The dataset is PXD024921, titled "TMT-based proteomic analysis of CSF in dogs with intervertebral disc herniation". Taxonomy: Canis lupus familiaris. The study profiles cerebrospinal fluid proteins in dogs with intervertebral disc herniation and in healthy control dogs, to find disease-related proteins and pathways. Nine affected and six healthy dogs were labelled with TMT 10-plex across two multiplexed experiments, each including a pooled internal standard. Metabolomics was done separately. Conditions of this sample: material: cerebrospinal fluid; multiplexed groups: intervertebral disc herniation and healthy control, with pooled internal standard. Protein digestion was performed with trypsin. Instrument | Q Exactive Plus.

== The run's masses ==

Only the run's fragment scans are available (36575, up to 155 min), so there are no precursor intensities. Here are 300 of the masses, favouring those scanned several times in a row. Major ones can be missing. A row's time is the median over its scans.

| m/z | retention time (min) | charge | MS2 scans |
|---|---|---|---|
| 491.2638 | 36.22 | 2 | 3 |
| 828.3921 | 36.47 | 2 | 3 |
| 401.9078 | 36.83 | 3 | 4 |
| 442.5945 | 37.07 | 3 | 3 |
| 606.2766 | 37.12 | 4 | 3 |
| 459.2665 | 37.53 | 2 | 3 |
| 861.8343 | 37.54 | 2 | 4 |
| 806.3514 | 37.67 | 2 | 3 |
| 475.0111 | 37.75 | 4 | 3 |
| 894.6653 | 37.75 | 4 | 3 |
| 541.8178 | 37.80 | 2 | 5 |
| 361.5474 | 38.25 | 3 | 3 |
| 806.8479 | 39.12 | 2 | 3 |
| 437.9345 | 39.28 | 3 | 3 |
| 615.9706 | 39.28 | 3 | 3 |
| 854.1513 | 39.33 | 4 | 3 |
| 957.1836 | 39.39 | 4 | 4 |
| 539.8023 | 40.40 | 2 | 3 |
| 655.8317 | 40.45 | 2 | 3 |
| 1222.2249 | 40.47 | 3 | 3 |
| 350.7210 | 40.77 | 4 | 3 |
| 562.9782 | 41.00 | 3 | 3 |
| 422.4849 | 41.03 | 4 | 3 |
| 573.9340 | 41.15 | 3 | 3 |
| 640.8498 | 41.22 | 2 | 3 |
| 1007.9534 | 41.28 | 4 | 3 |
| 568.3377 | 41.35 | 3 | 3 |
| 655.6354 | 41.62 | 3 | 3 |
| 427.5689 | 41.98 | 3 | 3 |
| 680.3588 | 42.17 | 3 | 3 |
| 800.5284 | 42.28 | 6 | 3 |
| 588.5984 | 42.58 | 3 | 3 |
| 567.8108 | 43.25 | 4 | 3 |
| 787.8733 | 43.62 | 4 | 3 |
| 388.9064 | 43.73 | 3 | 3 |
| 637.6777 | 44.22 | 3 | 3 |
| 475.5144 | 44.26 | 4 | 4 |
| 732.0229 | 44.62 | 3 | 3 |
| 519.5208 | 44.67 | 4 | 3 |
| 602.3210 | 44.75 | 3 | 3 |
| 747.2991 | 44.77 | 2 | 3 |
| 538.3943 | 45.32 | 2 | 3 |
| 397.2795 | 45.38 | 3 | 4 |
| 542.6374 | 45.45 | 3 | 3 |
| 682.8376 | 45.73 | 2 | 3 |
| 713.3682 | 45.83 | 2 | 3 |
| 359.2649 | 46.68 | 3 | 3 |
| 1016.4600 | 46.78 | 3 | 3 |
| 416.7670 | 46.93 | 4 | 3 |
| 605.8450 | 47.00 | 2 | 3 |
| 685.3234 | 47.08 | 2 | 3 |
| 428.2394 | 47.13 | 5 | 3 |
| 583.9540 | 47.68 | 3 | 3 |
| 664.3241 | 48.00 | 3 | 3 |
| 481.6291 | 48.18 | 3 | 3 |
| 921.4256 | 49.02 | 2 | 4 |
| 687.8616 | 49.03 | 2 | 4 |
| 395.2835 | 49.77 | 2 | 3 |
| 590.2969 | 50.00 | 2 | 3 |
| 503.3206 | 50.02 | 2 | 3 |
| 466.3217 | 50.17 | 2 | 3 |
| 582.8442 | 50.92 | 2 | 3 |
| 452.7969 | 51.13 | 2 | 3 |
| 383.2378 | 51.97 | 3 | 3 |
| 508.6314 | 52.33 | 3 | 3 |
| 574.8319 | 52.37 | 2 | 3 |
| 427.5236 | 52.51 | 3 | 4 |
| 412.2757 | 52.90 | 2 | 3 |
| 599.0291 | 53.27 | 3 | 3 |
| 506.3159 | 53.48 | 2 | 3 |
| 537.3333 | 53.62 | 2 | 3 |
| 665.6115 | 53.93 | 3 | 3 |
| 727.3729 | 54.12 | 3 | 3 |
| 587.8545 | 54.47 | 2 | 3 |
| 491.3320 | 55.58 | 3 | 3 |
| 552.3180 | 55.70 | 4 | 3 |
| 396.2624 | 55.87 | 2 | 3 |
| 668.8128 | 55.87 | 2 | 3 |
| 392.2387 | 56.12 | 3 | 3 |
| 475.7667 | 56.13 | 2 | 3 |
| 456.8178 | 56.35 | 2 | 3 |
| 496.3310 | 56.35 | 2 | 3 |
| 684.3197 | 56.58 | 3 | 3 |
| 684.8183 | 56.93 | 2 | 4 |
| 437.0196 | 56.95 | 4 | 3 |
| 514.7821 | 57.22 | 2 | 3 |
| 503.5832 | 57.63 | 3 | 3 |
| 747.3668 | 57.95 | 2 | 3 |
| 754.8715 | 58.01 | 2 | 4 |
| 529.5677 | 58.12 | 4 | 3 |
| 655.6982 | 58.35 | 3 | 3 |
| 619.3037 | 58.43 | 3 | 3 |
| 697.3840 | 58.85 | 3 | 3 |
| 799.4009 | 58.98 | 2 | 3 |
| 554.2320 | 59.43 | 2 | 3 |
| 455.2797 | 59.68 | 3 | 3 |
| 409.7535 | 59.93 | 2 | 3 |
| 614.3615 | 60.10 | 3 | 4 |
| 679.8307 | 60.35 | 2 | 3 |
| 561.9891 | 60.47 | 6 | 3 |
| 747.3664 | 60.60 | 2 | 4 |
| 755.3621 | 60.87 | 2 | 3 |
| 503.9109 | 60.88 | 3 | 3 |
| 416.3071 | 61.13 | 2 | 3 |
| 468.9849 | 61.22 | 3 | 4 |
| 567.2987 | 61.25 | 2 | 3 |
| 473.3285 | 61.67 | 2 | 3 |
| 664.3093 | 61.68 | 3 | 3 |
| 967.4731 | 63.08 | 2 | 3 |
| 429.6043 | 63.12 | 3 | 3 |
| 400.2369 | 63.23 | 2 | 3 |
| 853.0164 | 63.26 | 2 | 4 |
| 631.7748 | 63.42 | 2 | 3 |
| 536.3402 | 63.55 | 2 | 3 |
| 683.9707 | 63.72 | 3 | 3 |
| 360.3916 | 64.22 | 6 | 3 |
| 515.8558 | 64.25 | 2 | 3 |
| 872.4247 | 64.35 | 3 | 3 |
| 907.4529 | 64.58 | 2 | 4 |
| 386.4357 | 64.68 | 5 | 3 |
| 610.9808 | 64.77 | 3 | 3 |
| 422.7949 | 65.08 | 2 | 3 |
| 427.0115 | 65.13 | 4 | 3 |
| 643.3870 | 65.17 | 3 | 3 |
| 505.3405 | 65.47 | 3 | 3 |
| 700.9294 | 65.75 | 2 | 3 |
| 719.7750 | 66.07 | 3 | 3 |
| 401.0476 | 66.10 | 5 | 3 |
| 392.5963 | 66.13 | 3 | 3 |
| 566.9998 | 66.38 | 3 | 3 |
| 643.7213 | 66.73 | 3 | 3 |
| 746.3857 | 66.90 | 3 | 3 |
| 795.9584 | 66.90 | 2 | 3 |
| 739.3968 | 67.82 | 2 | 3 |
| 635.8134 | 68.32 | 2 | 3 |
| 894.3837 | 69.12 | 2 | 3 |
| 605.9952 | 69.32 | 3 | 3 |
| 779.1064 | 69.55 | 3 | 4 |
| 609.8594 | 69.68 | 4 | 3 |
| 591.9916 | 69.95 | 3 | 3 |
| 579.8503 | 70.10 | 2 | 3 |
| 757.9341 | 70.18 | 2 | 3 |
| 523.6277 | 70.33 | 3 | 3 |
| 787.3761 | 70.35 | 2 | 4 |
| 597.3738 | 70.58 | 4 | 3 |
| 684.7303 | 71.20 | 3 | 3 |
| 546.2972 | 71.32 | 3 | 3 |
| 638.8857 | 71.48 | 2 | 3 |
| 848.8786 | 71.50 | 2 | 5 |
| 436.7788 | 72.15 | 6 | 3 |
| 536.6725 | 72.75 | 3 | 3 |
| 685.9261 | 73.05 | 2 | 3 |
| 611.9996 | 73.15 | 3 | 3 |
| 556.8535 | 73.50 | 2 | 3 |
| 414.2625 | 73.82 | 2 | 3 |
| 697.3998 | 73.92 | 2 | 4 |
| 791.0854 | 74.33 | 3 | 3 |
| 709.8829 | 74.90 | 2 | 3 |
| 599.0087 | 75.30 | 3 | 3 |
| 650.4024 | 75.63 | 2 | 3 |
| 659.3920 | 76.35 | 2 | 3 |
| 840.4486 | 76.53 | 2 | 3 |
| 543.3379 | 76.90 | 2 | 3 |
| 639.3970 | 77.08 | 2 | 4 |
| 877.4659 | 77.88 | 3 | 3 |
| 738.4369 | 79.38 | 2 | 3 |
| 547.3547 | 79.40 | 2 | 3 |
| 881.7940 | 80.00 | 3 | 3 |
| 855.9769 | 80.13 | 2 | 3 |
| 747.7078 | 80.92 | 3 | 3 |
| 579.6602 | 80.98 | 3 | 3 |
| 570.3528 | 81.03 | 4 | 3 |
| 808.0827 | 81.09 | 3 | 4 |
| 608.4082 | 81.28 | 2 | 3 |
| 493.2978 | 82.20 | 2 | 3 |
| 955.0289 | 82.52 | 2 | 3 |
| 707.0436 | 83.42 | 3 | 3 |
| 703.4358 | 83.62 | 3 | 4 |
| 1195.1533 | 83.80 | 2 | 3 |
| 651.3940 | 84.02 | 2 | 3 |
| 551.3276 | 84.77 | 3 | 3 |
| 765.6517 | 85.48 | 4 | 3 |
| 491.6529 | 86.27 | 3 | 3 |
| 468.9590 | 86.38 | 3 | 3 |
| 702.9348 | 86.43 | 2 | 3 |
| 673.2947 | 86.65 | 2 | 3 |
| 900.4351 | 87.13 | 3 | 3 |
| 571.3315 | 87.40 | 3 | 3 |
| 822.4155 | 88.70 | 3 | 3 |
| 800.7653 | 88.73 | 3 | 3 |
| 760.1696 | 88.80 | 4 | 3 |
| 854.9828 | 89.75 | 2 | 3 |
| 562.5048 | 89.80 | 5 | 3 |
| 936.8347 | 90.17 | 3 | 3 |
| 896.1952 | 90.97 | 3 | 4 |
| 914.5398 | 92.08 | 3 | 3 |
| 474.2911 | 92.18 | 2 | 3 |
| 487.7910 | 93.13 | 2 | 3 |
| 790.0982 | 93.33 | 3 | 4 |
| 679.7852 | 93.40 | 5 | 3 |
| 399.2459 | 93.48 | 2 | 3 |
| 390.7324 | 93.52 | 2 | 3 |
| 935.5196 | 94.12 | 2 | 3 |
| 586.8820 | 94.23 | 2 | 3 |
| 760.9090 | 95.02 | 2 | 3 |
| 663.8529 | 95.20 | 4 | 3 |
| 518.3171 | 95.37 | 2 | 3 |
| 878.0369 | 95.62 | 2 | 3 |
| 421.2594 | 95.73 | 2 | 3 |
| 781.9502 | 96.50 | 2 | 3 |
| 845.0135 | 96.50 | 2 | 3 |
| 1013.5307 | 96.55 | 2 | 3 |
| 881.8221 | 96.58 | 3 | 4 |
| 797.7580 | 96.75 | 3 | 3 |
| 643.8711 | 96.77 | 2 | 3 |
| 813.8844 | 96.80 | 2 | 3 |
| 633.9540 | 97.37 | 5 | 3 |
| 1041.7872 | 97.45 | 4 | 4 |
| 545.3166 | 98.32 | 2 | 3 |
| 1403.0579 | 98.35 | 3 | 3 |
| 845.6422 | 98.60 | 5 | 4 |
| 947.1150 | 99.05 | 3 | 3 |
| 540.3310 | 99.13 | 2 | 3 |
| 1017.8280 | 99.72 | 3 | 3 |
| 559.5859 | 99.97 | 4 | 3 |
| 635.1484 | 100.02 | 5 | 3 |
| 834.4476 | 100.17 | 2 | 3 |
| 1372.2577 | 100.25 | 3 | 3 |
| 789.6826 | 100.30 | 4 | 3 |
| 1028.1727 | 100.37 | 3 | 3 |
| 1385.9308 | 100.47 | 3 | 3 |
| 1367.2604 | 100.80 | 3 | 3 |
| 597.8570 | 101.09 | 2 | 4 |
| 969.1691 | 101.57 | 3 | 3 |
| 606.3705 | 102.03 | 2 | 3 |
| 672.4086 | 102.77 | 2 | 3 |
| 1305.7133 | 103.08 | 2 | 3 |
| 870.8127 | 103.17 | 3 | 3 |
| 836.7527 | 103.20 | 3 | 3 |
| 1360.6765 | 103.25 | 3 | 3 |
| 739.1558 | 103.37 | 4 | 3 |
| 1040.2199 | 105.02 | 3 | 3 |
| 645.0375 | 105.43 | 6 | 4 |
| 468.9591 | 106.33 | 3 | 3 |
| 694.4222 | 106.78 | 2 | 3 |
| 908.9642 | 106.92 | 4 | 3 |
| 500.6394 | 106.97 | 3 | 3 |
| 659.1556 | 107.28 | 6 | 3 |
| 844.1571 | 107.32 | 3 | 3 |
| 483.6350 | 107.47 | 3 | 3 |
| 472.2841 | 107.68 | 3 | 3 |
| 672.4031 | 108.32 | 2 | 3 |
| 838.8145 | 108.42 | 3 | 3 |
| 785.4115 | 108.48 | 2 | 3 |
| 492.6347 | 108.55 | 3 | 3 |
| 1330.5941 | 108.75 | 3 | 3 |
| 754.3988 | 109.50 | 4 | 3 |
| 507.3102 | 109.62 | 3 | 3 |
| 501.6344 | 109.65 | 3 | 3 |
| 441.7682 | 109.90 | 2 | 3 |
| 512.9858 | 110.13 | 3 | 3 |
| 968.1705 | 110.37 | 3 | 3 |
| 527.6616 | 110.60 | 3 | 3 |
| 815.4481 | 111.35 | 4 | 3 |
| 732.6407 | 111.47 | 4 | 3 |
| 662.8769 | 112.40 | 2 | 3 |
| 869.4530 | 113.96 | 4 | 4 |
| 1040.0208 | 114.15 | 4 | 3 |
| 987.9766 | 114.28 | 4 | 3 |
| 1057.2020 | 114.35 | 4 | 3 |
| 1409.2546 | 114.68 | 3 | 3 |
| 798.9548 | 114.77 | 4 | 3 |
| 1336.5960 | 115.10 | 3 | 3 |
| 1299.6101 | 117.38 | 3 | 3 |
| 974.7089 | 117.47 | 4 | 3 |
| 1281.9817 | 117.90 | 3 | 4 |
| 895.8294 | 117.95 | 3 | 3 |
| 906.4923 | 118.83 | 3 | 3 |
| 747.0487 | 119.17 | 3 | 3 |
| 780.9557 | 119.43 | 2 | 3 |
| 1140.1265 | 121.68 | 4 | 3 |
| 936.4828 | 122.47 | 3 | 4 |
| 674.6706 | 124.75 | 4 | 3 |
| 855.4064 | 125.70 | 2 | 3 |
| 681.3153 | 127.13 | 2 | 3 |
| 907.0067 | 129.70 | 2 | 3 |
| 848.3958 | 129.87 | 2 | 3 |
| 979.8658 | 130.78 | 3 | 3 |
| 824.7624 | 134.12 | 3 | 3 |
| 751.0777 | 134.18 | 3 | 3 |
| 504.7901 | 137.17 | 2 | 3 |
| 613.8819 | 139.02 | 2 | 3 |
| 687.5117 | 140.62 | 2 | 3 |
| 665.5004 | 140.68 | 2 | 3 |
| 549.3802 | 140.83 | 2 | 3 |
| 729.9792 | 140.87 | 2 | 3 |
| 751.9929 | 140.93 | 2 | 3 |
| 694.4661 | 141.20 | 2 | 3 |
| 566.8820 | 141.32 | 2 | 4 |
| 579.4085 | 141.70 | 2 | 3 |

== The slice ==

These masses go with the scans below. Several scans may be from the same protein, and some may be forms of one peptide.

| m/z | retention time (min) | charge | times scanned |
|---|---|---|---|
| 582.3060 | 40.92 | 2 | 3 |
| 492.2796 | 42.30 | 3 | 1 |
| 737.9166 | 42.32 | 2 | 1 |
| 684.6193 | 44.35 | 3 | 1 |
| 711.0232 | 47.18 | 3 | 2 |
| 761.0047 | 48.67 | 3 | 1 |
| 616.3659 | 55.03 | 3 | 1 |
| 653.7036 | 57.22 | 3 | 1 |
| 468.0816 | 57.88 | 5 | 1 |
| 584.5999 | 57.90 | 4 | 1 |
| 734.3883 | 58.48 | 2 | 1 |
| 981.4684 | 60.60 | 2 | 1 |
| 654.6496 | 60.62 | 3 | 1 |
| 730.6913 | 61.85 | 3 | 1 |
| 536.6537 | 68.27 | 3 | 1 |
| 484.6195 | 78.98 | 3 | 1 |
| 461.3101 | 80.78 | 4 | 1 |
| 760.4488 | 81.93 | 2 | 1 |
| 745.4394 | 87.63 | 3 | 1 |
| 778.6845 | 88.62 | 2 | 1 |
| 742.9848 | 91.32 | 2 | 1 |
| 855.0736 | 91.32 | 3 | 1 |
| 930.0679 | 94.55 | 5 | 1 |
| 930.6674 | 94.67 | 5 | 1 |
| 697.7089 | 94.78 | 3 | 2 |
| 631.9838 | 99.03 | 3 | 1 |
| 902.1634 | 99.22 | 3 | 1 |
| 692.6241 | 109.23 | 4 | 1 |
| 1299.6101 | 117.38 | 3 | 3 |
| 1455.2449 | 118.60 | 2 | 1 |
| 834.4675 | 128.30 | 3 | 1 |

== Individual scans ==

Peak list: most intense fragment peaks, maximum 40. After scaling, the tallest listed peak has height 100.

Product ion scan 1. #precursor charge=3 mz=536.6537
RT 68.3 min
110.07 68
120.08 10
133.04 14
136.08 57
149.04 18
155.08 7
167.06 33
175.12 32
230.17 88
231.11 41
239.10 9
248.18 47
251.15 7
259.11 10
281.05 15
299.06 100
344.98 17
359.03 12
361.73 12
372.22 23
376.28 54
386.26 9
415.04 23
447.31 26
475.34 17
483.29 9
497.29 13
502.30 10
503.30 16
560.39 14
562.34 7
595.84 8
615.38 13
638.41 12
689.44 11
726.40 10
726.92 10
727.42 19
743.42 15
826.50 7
Assigned peaks:
y1 175.12
y4 502.30
y5 615.38
b4 743.42
b4++ 372.22
b6++ 497.29
b4-NH3 726.40
imm H 110.07
whole tag 230.17
Hits:
  (+229.16)-RIEDIHLLVDR (90%)
Protein: Autotaxin (ENPP2, A0A8C0MLE8)

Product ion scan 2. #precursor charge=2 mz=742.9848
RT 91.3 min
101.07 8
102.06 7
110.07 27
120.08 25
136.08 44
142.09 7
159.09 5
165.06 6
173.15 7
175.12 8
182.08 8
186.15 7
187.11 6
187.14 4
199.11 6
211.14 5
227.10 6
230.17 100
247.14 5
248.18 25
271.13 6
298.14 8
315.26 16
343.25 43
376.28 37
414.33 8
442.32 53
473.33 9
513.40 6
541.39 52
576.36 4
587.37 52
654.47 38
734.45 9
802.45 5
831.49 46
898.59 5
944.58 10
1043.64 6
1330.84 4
Assigned peaks:
y1 376.28
y3 587.37
y4 734.45
y5 831.49
y6 944.58
y7 1043.64
b1 343.25
b2 442.32
b3 541.39
b4 654.47
b6 898.59
a1 315.26
a2 414.33
a3 513.40
LP internal 211.14
imm F 120.08
whole tag 230.17
Hits:
  (+229.16)-LVVLPFPNK(+229.16) (99%)
Protein: Fetuin B (FETUB, A0A8C0NZ33)

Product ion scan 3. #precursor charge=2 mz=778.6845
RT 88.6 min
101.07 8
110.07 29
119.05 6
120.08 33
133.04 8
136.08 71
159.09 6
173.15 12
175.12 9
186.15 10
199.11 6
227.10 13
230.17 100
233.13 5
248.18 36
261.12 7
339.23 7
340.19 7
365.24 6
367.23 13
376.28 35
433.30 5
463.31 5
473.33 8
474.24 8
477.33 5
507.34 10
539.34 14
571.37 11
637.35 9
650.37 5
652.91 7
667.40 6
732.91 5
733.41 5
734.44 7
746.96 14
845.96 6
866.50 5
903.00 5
Assigned peaks: nothing assigned
Hits: no peptide assigned

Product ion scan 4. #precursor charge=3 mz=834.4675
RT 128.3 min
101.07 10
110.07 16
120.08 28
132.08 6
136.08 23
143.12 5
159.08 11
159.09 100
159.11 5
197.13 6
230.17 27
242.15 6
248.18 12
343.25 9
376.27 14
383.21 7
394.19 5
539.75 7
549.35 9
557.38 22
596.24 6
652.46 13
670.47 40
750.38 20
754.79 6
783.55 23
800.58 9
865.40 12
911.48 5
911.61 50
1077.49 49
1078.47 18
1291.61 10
Assigned peaks:
y6 750.38
y7 865.40
y9 1077.49
y11 1291.61
b1 343.25
b3 557.38
b4 670.47
b5 783.55
b6 911.61
b4-H2O 652.46
LQ internal 242.15
imm Q 101.07
imm Y 136.08
imm W 159.09
whole tag 230.17
Hits:
  (+229.16)-ILTILQWLTLPDDERPSVY (99%)
Protein: Autotaxin (ENPP2, A0A8C0MLE8)

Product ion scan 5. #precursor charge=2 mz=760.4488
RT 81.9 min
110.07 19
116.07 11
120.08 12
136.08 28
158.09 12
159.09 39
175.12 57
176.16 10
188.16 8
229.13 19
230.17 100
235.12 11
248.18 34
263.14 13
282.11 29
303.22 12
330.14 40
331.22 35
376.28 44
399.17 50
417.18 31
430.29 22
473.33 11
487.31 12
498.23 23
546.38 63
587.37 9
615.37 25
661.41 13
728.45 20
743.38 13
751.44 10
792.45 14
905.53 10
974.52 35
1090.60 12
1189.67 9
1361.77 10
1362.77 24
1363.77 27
Assigned peaks:
y1 376.28
y3 546.38
y4 661.41
y5 792.45
y6 905.53
y8 1090.60
y9 1189.67
b1 331.22
b2 430.29
b3 487.31
b4 615.37
b5 728.45
b7 974.52
a1 303.22
a4 587.37
parent-H2O++ 751.44
LMDG internal 417.18
whole tag 230.17
Hits:
  (+229.16)-TVGQLMDGLK(+229.16) (99%)
Protein: Autotaxin (ENPP2, A0A8C0MLE8)

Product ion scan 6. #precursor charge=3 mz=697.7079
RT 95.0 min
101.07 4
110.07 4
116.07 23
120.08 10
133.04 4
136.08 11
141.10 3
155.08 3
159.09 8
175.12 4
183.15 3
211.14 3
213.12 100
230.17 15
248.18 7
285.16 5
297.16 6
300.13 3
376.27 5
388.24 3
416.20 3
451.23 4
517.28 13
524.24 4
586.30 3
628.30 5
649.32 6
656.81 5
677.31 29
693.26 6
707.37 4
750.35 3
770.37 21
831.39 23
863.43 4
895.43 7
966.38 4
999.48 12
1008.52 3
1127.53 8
Assigned peaks:
y1 116.07
y2 213.12
b2 388.24
b3 517.28
b4 677.31
b6 831.39
b8 999.48
b9 1127.53
a4 649.32
PG internal 155.08
LP-CO internal 183.15
LP internal 211.14
GNL internal 285.16
PAQ internal 297.16
QGN internal 300.13
PGPAQ internal 451.23
imm Q 101.07
imm C(cam) 133.04
whole tag 230.17
Hits:
  (+229.16)-SAEC(+57.02)PGPAQQGNLLILPP (90%)
Protein: Fetuin B (FETUB, A0A8C0NZ33)

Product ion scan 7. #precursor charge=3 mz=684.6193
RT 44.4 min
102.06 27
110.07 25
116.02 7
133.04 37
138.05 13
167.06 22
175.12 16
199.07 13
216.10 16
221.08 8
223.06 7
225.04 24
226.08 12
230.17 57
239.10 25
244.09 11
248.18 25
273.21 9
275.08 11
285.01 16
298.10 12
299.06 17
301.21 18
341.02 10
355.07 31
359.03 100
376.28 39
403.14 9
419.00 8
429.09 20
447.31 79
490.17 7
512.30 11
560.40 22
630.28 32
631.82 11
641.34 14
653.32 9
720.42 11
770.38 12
Assigned peaks:
y1 376.28
y2 447.31
y3 560.40
y4 720.42
b2 244.09
b2-H2O 226.08
a2 216.10
imm E 102.06
imm H 110.07
imm C(cam) 133.04
whole tag 230.17
Hits:
  NEDNAC(+57.02)HC(+57.02)SEDC(+57.02)LAK(+229.16) (90%)
Protein: Autotaxin (ENPP2, A0A8C0MLE8)

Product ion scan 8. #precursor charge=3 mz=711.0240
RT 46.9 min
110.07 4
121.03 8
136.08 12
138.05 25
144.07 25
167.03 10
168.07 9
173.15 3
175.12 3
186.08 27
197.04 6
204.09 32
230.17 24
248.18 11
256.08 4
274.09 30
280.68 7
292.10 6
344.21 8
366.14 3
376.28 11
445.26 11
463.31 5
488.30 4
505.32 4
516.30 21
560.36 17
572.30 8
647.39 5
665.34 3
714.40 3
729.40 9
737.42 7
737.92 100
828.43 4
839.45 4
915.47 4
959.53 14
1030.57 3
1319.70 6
Assigned peaks:
y1 376.28
y2 463.31
y3 560.36
y3++ 280.68
y4 647.39
y7 959.53
y8 1030.57
b1 344.21
b2 445.26
b3 516.30
b5 714.40
b6 828.43
b7 915.47
a3 488.30
HexNAc fragment oxonium 138.05
HexNAc fragment oxonium 144.07
HexNAc-2H2O oxonium 168.07
HexNAc-H2O oxonium 186.08
HexNAc oxonium 204.09
NeuAc-H2O oxonium 274.09
NeuAc oxonium 292.10
HexHexNAc oxonium 366.14
Y0++ 737.92
Y1++ 839.45
whole tag 230.17
Hits:
  (+229.16)-NTAPTNSPSK(+229.16) with O-linked sugar of composition HexNAc1Hex1NeuAc1 (+656.228 Da) (unlocalised) (90%)
Protein: Fetuin B (FETUB, A0A8C0NZ33)

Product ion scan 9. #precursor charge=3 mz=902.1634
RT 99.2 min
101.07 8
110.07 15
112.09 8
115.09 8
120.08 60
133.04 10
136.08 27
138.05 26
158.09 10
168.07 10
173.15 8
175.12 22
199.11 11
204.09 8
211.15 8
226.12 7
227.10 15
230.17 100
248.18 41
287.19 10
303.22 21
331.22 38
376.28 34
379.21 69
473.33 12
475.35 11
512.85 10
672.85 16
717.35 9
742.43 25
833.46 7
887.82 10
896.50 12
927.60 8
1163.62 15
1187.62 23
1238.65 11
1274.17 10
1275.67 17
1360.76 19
Assigned peaks:
y1 175.12
y3 379.21
y12 1360.76
y21++ 1187.62
b1 331.22
b4 717.35
b10++ 672.85
b19++ 1163.62
y1-NH3 158.09
a1 303.22
PE-CO internal 199.11
PL internal 211.15
PAG internal 226.12
PE internal 227.10
imm R-NH3 112.09
imm F 120.08
imm C(cam) 133.04
whole tag 230.17
Hits:
  (+229.16)-TPEC(+57.02)PAGFVRPPLIIFSVDGFR (45%)
  something else (55%)
Protein: Autotaxin (ENPP2, A0A8C0MLE8), if the peptide is right

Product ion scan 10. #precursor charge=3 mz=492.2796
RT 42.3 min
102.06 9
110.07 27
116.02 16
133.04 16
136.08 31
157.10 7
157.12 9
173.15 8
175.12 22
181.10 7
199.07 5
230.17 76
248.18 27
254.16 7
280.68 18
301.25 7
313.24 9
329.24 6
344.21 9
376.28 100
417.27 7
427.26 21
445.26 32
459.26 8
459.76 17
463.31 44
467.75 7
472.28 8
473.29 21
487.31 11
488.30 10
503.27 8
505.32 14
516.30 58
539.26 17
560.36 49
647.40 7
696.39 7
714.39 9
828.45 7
Assigned peaks:
y1 376.28
y2 463.31
y3 560.36
y3++ 280.68
y4 647.40
b1 344.21
b2 445.26
b3 516.30
b5 714.39
b6 828.45
b5-H2O 696.39
a2 417.27
a3 488.30
whole tag 230.17
Hits:
  (+229.16)-NTAPTNSPSK(+229.16) (99%)
Protein: Fetuin B (FETUB, A0A8C0NZ33)

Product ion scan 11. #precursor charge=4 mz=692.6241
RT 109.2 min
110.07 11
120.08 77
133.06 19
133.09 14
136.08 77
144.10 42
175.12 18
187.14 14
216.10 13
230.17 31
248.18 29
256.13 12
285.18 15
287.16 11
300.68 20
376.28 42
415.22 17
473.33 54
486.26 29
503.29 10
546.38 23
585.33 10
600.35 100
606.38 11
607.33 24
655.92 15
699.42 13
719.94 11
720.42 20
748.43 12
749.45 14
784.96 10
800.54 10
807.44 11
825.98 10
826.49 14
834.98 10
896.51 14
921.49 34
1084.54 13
Assigned peaks:
y1 175.12
y5 503.29
y6 600.35
y6++ 300.68
y7 699.42
b3 607.33
b4 720.42
b5 807.44
b6 921.49
b7 1084.54
y9-NH3 896.51
TN internal 216.10
PGT internal 256.13
imm F 120.08
imm Y 136.08
whole tag 230.17
Hits:
  (+229.16)-TEFLSNYLTNVDDITLVPGTLGR (90%)
Protein: Autotaxin (ENPP2, A0A8C0MLE8)

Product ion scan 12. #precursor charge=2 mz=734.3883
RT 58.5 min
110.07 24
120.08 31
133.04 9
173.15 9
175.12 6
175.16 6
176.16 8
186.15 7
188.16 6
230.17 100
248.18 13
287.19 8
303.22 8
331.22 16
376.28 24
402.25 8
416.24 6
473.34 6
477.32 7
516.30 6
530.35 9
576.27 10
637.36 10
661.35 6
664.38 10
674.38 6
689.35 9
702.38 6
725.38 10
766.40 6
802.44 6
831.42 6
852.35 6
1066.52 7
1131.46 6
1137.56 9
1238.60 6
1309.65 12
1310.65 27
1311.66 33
Assigned peaks:
y1 376.28
y2 477.32
y3 637.36
y4 766.40
y7 1066.52
y8 1137.56
b1 331.22
b2 402.25
b4 516.30
b5 702.38
b6 831.42
a1 303.22
a5 674.38
parent-H2O++ 725.38
imm C(cam) 133.04
whole tag 230.17
Hits:
  (+229.16)-TAGGWEC(+57.02)TK(+229.16) (99%)
Protein: Autotaxin (ENPP2, A0A8C0MLE8)

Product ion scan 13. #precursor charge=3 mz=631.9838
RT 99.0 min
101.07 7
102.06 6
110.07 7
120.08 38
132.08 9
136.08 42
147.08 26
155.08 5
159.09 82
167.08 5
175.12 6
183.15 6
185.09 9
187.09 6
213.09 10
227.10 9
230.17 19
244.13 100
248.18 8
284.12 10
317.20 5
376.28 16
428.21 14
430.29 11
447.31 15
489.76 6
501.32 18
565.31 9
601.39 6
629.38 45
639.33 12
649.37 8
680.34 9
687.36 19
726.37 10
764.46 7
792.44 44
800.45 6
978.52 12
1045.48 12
Assigned peaks:
y1 147.08
y2 244.13
y4 428.21
b1 317.20
b2 430.29
b3 501.32
b4 629.38
b5 792.44
b6 978.52
y2-NH3 227.10
a4 601.39
a5 764.46
PS-H2O internal 167.08
PS internal 185.09
imm Q 101.07
imm Y 136.08
imm W 159.09
whole tag 230.17
Hits:
  (+229.16)-SIAQYWLGC(+57.02)SAPSPQ (99%)
Protein: Vitronectin (VTN, A0A8C0T6T8)

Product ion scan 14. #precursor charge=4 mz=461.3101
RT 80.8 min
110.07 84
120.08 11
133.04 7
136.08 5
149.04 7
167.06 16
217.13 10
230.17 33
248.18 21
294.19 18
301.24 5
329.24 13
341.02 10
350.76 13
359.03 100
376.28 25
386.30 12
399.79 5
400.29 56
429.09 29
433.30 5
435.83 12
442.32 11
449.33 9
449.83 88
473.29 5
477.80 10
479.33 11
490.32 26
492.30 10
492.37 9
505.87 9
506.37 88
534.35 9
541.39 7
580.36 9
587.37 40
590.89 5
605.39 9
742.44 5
Assigned peaks:
y1 376.28
y2 490.32
y3 587.37
y3++ 294.19
b2++ 350.76
b3++ 400.29
b4++ 449.83
b5++ 506.37
y2-NH3 473.29
imm F 120.08
whole tag 230.17
Hits:
  (+229.16)-K(+229.16)LVVLPFPNK(+229.16) (99%)
Protein: Fetuin B (FETUB, A0A8C0NZ33)

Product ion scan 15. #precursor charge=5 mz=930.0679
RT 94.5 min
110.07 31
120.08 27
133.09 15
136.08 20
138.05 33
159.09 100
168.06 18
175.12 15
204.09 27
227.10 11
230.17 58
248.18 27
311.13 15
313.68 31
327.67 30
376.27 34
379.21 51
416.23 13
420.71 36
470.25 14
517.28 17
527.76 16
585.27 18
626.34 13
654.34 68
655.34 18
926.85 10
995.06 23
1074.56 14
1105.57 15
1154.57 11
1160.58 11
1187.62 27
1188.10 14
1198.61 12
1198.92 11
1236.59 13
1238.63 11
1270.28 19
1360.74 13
Assigned peaks:
y1 175.12
y3 379.21
y12 1360.74
y19++ 1074.56
y21++ 1187.62
b2 416.23
b3 517.28
b4 654.34
b4++ 327.67
b5++ 420.71
b6++ 470.25
b7++ 527.76
b8++ 585.27
b27+++ 1198.61
a4 626.34
PE internal 227.10
imm H 110.07
imm F 120.08
imm W 159.09
whole tag 230.17
Hits:
  (+229.16)-GETHWVDDNC(+57.02)EEIK(+229.16)TPEC(+57.02)PAGFVRPPLIIFSVDGFR (90%)
Protein: Autotaxin (ENPP2, A0A8C0MLE8)

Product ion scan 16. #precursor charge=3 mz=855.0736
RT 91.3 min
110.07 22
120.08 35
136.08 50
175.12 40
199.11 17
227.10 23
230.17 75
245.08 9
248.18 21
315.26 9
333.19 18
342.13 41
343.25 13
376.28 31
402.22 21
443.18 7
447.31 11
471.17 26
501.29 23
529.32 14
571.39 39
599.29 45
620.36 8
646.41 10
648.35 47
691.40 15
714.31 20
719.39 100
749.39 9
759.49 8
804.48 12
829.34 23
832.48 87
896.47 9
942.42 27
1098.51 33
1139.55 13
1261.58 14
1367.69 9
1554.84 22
Assigned peaks:
y1 175.12
y3 333.19
y5 599.29
y6 714.31
y7 829.34
y8 942.42
y10 1098.51
y11 1261.58
b2 402.22
b3 501.29
b4 648.35
b5 719.39
b6 832.48
a4 620.36
a5 691.40
a6 804.48
PE-CO internal 199.11
PE internal 227.10
ED internal 245.08
PED internal 342.13
PEDE internal 471.17
imm H 110.07
imm F 120.08
imm Y 136.08
whole tag 230.17
Hits:
  (+229.16)-GDVFALPEDEYGVIDDHEGTR (99%)
Protein: Vitronectin (VTN, A0A8C0T6T8)

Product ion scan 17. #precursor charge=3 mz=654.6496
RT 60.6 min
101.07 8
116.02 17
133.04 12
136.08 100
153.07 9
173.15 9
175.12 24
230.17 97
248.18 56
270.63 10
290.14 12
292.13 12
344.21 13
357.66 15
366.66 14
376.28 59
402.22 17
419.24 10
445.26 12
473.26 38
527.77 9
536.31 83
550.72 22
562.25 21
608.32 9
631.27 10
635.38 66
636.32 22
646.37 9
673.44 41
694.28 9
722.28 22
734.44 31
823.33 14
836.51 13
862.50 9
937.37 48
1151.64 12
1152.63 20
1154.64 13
Assigned peaks:
y1 376.28
y2 536.31
y3 635.38
y4 734.44
y5 862.50
b2 402.22
b3 562.25
b4 722.28
b5 823.33
b6 937.37
a4 694.28
YQ internal 292.13
imm Q 101.07
imm C(cam) 133.04
imm Y 136.08
whole tag 230.17
Hits:
  (+229.16)-GDC(+57.02)C(+57.02)TNYQVVC(+57.02)K(+229.16) (99%)
Protein: Autotaxin (ENPP2, A0A8C0MLE8)

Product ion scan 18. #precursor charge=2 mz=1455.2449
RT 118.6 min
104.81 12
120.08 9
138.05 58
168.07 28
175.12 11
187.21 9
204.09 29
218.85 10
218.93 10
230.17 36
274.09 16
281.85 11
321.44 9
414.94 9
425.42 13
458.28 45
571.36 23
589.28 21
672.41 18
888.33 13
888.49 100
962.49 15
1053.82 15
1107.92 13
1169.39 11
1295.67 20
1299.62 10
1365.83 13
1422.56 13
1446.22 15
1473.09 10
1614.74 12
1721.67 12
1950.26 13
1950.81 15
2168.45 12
Assigned peaks:
y1 175.12
y5 589.28
y8 962.49
y11 1295.67
b2 458.28
b3 571.36
b4 672.41
b6 888.49
parent-H2O++ 1446.22
imm F 120.08
whole tag 230.17
Hits:
  (+229.16)-LDLTTDPQGESLDVSFLFLGPMER (90%)
Protein: Fetuin B (FETUB, A0A8C0NZ33)

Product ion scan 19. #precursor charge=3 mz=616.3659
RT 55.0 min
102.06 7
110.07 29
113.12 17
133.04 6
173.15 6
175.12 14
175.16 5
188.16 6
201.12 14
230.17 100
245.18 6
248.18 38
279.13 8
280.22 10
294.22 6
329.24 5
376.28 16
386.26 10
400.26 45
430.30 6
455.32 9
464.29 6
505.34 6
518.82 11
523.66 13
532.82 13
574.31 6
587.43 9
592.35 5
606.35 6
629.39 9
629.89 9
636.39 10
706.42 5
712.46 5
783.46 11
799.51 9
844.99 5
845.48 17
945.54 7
Assigned peaks:
y2 279.13
y3 636.39
y4 783.46
b1 587.43
b1++ 294.22
b3 799.51
b3++ 400.26
b4++ 464.29
b5++ 532.82
b6++ 606.35
imm H 110.07
whole tag 230.17
Hits:
  (+229.16)-K(+229.16)PDQHFK(+229.16)PY (99%)
Protein: Autotaxin (ENPP2, A0A8C0MLE8)

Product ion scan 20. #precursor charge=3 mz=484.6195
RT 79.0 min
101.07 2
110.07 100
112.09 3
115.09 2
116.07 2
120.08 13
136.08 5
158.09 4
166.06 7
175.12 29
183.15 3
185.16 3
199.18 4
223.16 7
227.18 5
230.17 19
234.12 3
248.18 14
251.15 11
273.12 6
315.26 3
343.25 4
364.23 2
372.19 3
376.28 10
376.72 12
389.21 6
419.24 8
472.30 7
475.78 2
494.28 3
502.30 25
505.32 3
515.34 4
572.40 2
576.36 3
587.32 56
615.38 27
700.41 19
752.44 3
Relative to scan 1, the neutral mass is about 156.10 Da lighter. Recurring here: that scan's y1, y4 and y5. Moved by the same mass, divided by the ion's charge: scan 1's b4 to 587.32 (b3 here), b6++ to 419.24 (b5++ here).
Assigned peaks:
y1 175.12
y3 389.21
y4 502.30
y5 615.38
y6 752.44
y6++ 376.72
b1 343.25
b2 472.30
b3 587.32
b4 700.41
b5++ 419.24
b6++ 475.78
y1-NH3 158.09
y2-NH3 273.12
y3-NH3 372.19
a1 315.26
LL-CO internal 199.18
IH-CO internal 223.16
LL internal 227.18
IH internal 251.15
IHL internal 364.23
imm H 110.07
imm R-NH3 112.09
whole tag 230.17
Hits:
  (+229.16)-IEDIHLLVDR (99%)
Protein: Autotaxin (ENPP2, A0A8C0MLE8)

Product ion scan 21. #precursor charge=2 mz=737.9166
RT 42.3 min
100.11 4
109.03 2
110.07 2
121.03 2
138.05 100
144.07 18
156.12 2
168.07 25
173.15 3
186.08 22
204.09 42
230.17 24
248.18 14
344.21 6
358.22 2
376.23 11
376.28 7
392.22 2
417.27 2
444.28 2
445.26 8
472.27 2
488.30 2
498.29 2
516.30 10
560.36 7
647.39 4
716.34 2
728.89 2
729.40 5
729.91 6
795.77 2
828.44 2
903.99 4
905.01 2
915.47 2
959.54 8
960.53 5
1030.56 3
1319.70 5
The same neutral mass as scan 10, in a different charge state and at about the same time. Shared peaks include scan 10's b1, b2, b3, b6, y1, y3 and y4.
Assigned peaks:
y1 376.28
y3 560.36
y4 647.39
y7 959.54
y8 1030.56
b1 344.21
b2 445.26
b3 516.30
b6 828.44
b7 915.47
b3-H2O 498.29
a2 417.27
a3 488.30
parent-NH3++ 729.40
whole tag 230.17
parent-NH3++ iso1 729.91
Hits:
  (+229.16)-NTAPTNSPSK(+229.16) (99%)
Protein: Fetuin B (FETUB, A0A8C0NZ33)

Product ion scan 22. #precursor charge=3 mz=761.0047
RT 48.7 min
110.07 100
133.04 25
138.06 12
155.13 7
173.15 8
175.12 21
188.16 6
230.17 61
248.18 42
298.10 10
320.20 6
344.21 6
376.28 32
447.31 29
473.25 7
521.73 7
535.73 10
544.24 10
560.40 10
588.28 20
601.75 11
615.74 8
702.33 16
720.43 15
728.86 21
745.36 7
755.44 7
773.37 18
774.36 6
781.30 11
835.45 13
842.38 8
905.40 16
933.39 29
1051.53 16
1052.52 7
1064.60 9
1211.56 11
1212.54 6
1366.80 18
Relative to scan 7, this peptide measures about 229.16 Da heavier. Recurring here: scan 7's y1, y2, y3 and y4. Shifted by that mass: that scan's b2 to 473.25.
Assigned peaks:
y1 376.28
y2 447.31
y3 560.40
y4 720.43
y5 835.45
y7 1051.53
y8 1211.56
b1 344.21
b2 473.25
b3 588.28
b4 702.33
b5 773.37
b6 933.39
b7++ 535.73
b8++ 615.74
b11++ 781.30
a6 905.40
C(+57.02)H internal 298.10
imm H 110.07
imm C(cam) 133.04
whole tag 230.17
Hits:
  (+229.16)-NEDNAC(+57.02)HC(+57.02)SEDC(+57.02)LAK(+229.16) (99%)
Protein: Autotaxin (ENPP2, A0A8C0MLE8)

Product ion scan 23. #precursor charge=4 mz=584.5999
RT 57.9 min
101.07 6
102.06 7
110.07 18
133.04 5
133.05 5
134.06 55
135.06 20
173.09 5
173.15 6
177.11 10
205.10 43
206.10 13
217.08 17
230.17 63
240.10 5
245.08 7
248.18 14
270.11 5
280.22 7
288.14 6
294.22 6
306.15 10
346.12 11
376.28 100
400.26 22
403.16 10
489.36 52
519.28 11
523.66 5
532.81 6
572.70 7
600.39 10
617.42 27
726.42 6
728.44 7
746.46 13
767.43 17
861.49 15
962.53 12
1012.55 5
Against scan 19, this peptide measures about 488.29 Da heavier. The peaks in common include scan 19's b1++, b3++ and b5++. Moved by the same mass: that scan's y2 to 767.43 (y4 here).
Assigned peaks:
y1 376.28
y4 767.43
b1++ 294.22
b3++ 400.26
b5++ 532.81
b7+++ 523.66
imm Q 101.07
imm H 110.07
whole tag 230.17
Hits:
  (+229.16)-K(+229.16)PDQHFK(+229.16)PYMK(+229.16) (99%)
Protein: Autotaxin (ENPP2, A0A8C0MLE8)

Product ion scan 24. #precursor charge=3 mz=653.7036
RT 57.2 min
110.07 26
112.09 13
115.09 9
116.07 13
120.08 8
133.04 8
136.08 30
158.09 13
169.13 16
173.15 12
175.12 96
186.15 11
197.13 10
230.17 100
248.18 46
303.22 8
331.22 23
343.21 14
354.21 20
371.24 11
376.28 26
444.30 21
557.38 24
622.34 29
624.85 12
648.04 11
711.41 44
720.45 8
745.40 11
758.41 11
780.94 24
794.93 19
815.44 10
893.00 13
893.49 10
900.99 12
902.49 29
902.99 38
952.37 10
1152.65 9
Assigned peaks:
y1 175.12
y3 371.24
y7 711.41
y14++ 758.41
b1 331.22
b2 444.30
b3 557.38
b4 720.45
b9++ 624.85
b12++ 745.40
b13++ 794.93
b15++ 893.00
y1-NH3 158.09
y3-NH3 354.21
a1 303.22
VP-CO internal 169.13
VP internal 197.13
imm R-NH3 112.09
imm Y 136.08
whole tag 230.17
Hits:
  (+229.16)-TIIYGNSNRPSGVPVR (99%)
Protein: Ig-like domain-containing protein (A0A8C0TVC0)

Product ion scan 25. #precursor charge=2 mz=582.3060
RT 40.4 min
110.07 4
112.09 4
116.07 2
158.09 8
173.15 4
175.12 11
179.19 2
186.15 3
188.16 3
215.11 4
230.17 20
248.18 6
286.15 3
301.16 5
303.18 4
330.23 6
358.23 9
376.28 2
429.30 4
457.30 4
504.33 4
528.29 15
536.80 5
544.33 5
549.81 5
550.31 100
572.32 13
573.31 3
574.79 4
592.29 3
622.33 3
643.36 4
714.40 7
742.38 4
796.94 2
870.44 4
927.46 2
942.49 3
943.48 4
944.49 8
Assigned peaks:
y1 175.12
y3 303.18
y6 592.29
b1 358.23
b2 457.30
b3 572.32
b4 643.36
b5 714.40
y1-NH3 158.09
y2-NH3 215.11
y3-NH3 286.15
y6-CH4SO 528.29
y8-CH4SO 742.38
a1 330.23
a2 429.30
a3 544.33
parent-CH4SO++ 550.31
imm R-NH3 112.09
whole tag 230.17
Hits:
  (+229.16)-QVDAAM(+15.99)AGR (99%)
Protein: Vitronectin (VTN, A0A8C0T6T8)

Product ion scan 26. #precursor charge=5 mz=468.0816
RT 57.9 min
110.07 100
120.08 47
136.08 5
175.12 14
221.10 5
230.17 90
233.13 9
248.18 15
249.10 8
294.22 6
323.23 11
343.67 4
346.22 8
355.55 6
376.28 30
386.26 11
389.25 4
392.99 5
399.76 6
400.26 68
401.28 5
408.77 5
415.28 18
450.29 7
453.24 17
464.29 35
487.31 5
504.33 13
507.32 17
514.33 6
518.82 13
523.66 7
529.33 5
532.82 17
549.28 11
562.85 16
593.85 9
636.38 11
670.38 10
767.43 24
Assigned peaks:
y1 376.28
y2 507.32
y3 670.38
y4 767.43
y5++ 562.85
y6++ 636.38
b1++ 294.22
b3++ 400.26
b4++ 464.29
b5++ 532.82
b5+++ 355.55
b7+++ 523.66
imm H 110.07
imm F 120.08
imm Y 136.08
whole tag 230.17
Hits:
  (+229.16)-K(+229.16)PDQHFK(+229.16)PYMK(+229.16) at M+1 (99%)
Protein: Autotaxin (ENPP2, A0A8C0MLE8)

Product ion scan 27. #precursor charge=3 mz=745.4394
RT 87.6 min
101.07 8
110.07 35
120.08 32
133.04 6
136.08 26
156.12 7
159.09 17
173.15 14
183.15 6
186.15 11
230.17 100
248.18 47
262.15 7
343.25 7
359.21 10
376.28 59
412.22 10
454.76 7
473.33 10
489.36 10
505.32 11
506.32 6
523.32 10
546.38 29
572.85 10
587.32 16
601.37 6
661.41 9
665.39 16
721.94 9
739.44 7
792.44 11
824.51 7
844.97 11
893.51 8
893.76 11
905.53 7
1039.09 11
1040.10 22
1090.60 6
Compared with scan 5, the neutral mass is about 714.41 Da heavier. Recurring here: that scan's y1, y3, y4, y5, y6 and y8.
Assigned peaks:
y1 376.28
y2 489.36
y3 546.38
y4 661.41
y5 792.44
y6 905.53
y8 1090.60
y11++ 824.51
b1 359.21
b3 587.32
b5++ 523.32
b6++ 572.85
b7++ 601.37
b8++ 665.39
b9++ 721.94
b11++ 844.97
parent-H2O+++ 739.44
imm Q 101.07
whole tag 230.17
Hits:
  (+229.16)-EIDK(+229.16)TVGQLMDGLK(+229.16) (99%)
Protein: Autotaxin (ENPP2, A0A8C0MLE8)

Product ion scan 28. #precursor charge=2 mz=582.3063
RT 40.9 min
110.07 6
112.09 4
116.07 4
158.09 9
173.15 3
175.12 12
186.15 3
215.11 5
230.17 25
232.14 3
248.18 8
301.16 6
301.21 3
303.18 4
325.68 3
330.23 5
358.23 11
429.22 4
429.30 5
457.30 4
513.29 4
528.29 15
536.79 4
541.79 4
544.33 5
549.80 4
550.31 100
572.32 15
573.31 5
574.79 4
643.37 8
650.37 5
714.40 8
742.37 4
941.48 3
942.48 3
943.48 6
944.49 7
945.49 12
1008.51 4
The same precursor as scan 25. The peaks in common include scan 25's b1, b2, b3, b4, b5, y1 and y3.
Assigned peaks:
y1 175.12
y2 232.14
y3 303.18
b1 358.23
b2 457.30
b3 572.32
b4 643.37
b5 714.40
y1-NH3 158.09
y2-NH3 215.11
y6-CH4SO 528.29
a1 330.23
a2 429.30
a3 544.33
parent-CH4SO++ 550.31
imm R-NH3 112.09
whole tag 230.17
Hits:
  (+229.16)-QVDAAM(+15.99)AGR (99%)
Protein: Vitronectin (VTN, A0A8C0T6T8)

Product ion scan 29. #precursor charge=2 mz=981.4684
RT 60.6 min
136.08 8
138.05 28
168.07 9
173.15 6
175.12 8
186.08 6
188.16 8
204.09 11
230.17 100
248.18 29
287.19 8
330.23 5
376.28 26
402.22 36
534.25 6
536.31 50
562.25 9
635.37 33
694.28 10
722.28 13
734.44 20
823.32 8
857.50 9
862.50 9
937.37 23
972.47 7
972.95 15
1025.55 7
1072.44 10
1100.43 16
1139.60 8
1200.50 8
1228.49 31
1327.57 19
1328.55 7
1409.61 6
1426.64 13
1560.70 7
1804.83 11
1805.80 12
Same neutral mass as scan 17, at another charge and at about the same time. Recurring here: scan 17's b4, b5, b6, y1, y2, y3, y4 and y5.
Assigned peaks:
y1 376.28
y2 536.31
y3 635.37
y4 734.44
y5 862.50
y6 1025.55
y7 1139.60
y10 1560.70
b1 287.19
b2 402.22
b3 562.25
b4 722.28
b5 823.32
b6 937.37
b7 1100.43
b8 1228.49
b9 1327.57
b10 1426.64
b10-NH3 1409.61
a3 534.25
a4 694.28
a7 1072.44
a8 1200.50
parent-H2O++ 972.47
parent-NH3++ 972.95
imm Y 136.08
whole tag 230.17
Hits:
  (+229.16)-GDC(+57.02)C(+57.02)TNYQVVC(+57.02)K(+229.16) (99%)
Protein: Autotaxin (ENPP2, A0A8C0MLE8)

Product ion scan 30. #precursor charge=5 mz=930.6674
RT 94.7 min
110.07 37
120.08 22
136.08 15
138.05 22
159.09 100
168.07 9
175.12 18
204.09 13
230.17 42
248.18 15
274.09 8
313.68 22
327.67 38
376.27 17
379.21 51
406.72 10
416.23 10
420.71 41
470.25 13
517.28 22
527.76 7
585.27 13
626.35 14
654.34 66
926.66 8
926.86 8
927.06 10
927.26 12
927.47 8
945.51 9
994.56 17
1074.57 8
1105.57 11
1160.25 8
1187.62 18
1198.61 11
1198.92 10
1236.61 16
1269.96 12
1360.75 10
Assigned peaks:
y1 175.12
y3 379.21
y12 1360.75
y18++ 994.56
y19++ 1074.57
y21++ 1187.62
y28+++ 1160.25
y29+++ 1198.61
y31+++ 1269.96
b2 416.23
b3 517.28
b4 654.34
b4++ 327.67
b5++ 420.71
b6++ 470.25
b7++ 527.76
b8++ 585.27
b27+++ 1198.92
b28+++ 1236.61
a4 626.35
parent-H2O^5 926.66
parent-NH3^5 926.86
imm H 110.07
imm F 120.08
imm W 159.09
whole tag 230.17
parent-NH3^5 iso1 927.06
parent-NH3^5 iso2 927.26
Hits:
  (+229.16)-GETHWVDDN(+0.98)C(+57.02)EEIK(+229.16)TPEC(+57.02)PAGFVRPPLIIFSVDGFR at M+2 (70%)
  (+229.16)-GETHWVDDNC(+57.02)EEIK(+229.16)TPEC(+57.02)PAGFVRPPLIIFSVDGFR at M+3 (20%)
A deamidated peptide is hard to tell from a heavier isotope of the unmodified one.
Protein: Autotaxin (ENPP2, A0A8C0MLE8)

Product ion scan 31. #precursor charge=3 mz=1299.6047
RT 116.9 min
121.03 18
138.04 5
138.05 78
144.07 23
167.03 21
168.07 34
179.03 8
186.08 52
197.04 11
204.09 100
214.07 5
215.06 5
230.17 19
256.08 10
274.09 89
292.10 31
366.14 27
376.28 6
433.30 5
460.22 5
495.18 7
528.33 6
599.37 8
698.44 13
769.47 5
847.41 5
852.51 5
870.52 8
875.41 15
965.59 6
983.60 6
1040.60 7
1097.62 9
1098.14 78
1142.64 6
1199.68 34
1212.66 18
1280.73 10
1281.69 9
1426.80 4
Assigned peaks: nothing assigned
Hits: not identified

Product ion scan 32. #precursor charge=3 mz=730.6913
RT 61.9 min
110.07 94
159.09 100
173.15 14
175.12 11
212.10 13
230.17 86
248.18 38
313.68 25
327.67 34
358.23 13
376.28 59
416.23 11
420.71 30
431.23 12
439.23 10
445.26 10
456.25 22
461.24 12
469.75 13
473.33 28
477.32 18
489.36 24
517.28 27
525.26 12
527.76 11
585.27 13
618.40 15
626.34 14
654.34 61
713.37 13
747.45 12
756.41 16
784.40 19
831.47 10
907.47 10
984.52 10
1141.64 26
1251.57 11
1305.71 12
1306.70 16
Relative to scan 15, the neutral mass is about 2456.25 Da lighter. The peaks in common include scan 15's b2, b3, b4, b4++, b5++, b7++ and b8++.
Assigned peaks:
y1 376.28
y2 489.36
y3 618.40
y4 747.45
y5 907.47
y8 1251.57
b2 416.23
b3 517.28
b4 654.34
b4++ 327.67
b5++ 420.71
b7++ 527.76
b8++ 585.27
a4 626.34
imm H 110.07
imm W 159.09
whole tag 230.17
Hits:
  (+229.16)-GETHWVDDNC(+57.02)EEIK(+229.16) (99%)
Protein: Autotaxin (ENPP2, A0A8C0MLE8)

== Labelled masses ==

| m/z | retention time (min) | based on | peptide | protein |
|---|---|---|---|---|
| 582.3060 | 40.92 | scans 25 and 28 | (+229.16)-QVDAAM(+15.99)AGR | VTN |
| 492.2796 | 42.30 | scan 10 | (+229.16)-NTAPTNSPSK(+229.16) | FETUB |
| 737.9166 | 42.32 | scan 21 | (+229.16)-NTAPTNSPSK(+229.16) | FETUB |
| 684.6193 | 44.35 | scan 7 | NEDNAC(+57.02)HC(+57.02)SEDC(+57.02)LAK(+229.16) | ENPP2 |
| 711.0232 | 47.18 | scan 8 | (+229.16)-NTAPTNSPSK(+229.16) + O-linked sugar of composition HexNAc1Hex1NeuAc1 (+656.228 Da) (site open) | FETUB |
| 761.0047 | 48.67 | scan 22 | (+229.16)-NEDNAC(+57.02)HC(+57.02)SEDC(+57.02)LAK(+229.16) | ENPP2 |
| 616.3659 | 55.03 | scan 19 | (+229.16)-K(+229.16)PDQHFK(+229.16)PY | ENPP2 |
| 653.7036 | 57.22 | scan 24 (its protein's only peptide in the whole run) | (+229.16)-TIIYGNSNRPSGVPVR | Ig-like domain-containing protein (A0A8C0TVC0) (rests on one peptide) |
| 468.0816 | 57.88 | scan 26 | (+229.16)-K(+229.16)PDQHFK(+229.16)PYMK(+229.16) at M+1 | ENPP2 |
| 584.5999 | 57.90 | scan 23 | (+229.16)-K(+229.16)PDQHFK(+229.16)PYMK(+229.16) | ENPP2 |
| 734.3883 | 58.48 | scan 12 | (+229.16)-TAGGWEC(+57.02)TK(+229.16) | ENPP2 |
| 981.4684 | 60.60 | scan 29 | (+229.16)-GDC(+57.02)C(+57.02)TNYQVVC(+57.02)K(+229.16) | ENPP2 |
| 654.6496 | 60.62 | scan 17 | (+229.16)-GDC(+57.02)C(+57.02)TNYQVVC(+57.02)K(+229.16) | ENPP2 |
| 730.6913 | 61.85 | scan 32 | (+229.16)-GETHWVDDNC(+57.02)EEIK(+229.16) | ENPP2 |
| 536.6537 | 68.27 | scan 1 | (+229.16)-RIEDIHLLVDR | ENPP2 |
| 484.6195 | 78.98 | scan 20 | (+229.16)-IEDIHLLVDR | ENPP2 |
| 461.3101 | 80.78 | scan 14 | (+229.16)-K(+229.16)LVVLPFPNK(+229.16) | FETUB |
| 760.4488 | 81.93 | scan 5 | (+229.16)-TVGQLMDGLK(+229.16) | ENPP2 |
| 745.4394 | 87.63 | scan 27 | (+229.16)-EIDK(+229.16)TVGQLMDGLK(+229.16) | ENPP2 |
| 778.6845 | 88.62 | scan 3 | unlabelled | - |
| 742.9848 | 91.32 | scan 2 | (+229.16)-LVVLPFPNK(+229.16) | FETUB |
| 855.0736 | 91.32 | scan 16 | (+229.16)-GDVFALPEDEYGVIDDHEGTR | VTN |
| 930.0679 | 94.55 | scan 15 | (+229.16)-GETHWVDDNC(+57.02)EEIK(+229.16)TPEC(+57.02)PAGFVRPPLIIFSVDGFR | ENPP2 |
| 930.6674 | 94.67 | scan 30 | (+229.16)-GETHWVDDN(+0.98)C(+57.02)EEIK(+229.16)TPEC(+57.02)PAGFVRPPLIIFSVDGFR at M+2 (uncertain) | ENPP2 |
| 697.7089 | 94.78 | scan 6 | (+229.16)-SAEC(+57.02)PGPAQQGNLLILPP | FETUB |
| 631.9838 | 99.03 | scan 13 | (+229.16)-SIAQYWLGC(+57.02)SAPSPQ | VTN |
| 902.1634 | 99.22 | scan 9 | (+229.16)-TPEC(+57.02)PAGFVRPPLIIFSVDGFR (only a guess) | ENPP2, if the peptide is right |
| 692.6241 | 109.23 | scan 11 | (+229.16)-TEFLSNYLTNVDDITLVPGTLGR | ENPP2 |
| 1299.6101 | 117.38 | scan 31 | unlabelled | - |
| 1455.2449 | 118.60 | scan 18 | (+229.16)-LDLTTDPQGESLDVSFLFLGPMER | FETUB |
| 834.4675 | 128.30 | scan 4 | (+229.16)-ILTILQWLTLPDDERPSVY | ENPP2 |

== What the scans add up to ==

- Scans 1, 4, 5, 7, 11, 12, 15, 17, 19, 20, 22, 23, 26, 27, 29, 30 and 32: 13 peptides of Autotaxin (ENPP2, A0A8C0MLE8). These scans cover residues 192-200, 208-270, 381-399, 426-439, 465-487, 511-521 and 535-545 of its 983 residues. Scan 9 may belong here too.
- Scans 2, 6, 8, 10, 14, 18 and 21: 5 peptides of Fetuin B (FETUB, A0A8C0NZ33). These scans cover residues 287-296, 331-364 and 368-385 of its 385 residues.
- Scans 13, 16, 25 and 28: 3 peptides of Vitronectin (VTN, A0A8C0T6T8). These scans cover residues 65-85, 338-346 and 456-470 of its 470 residues.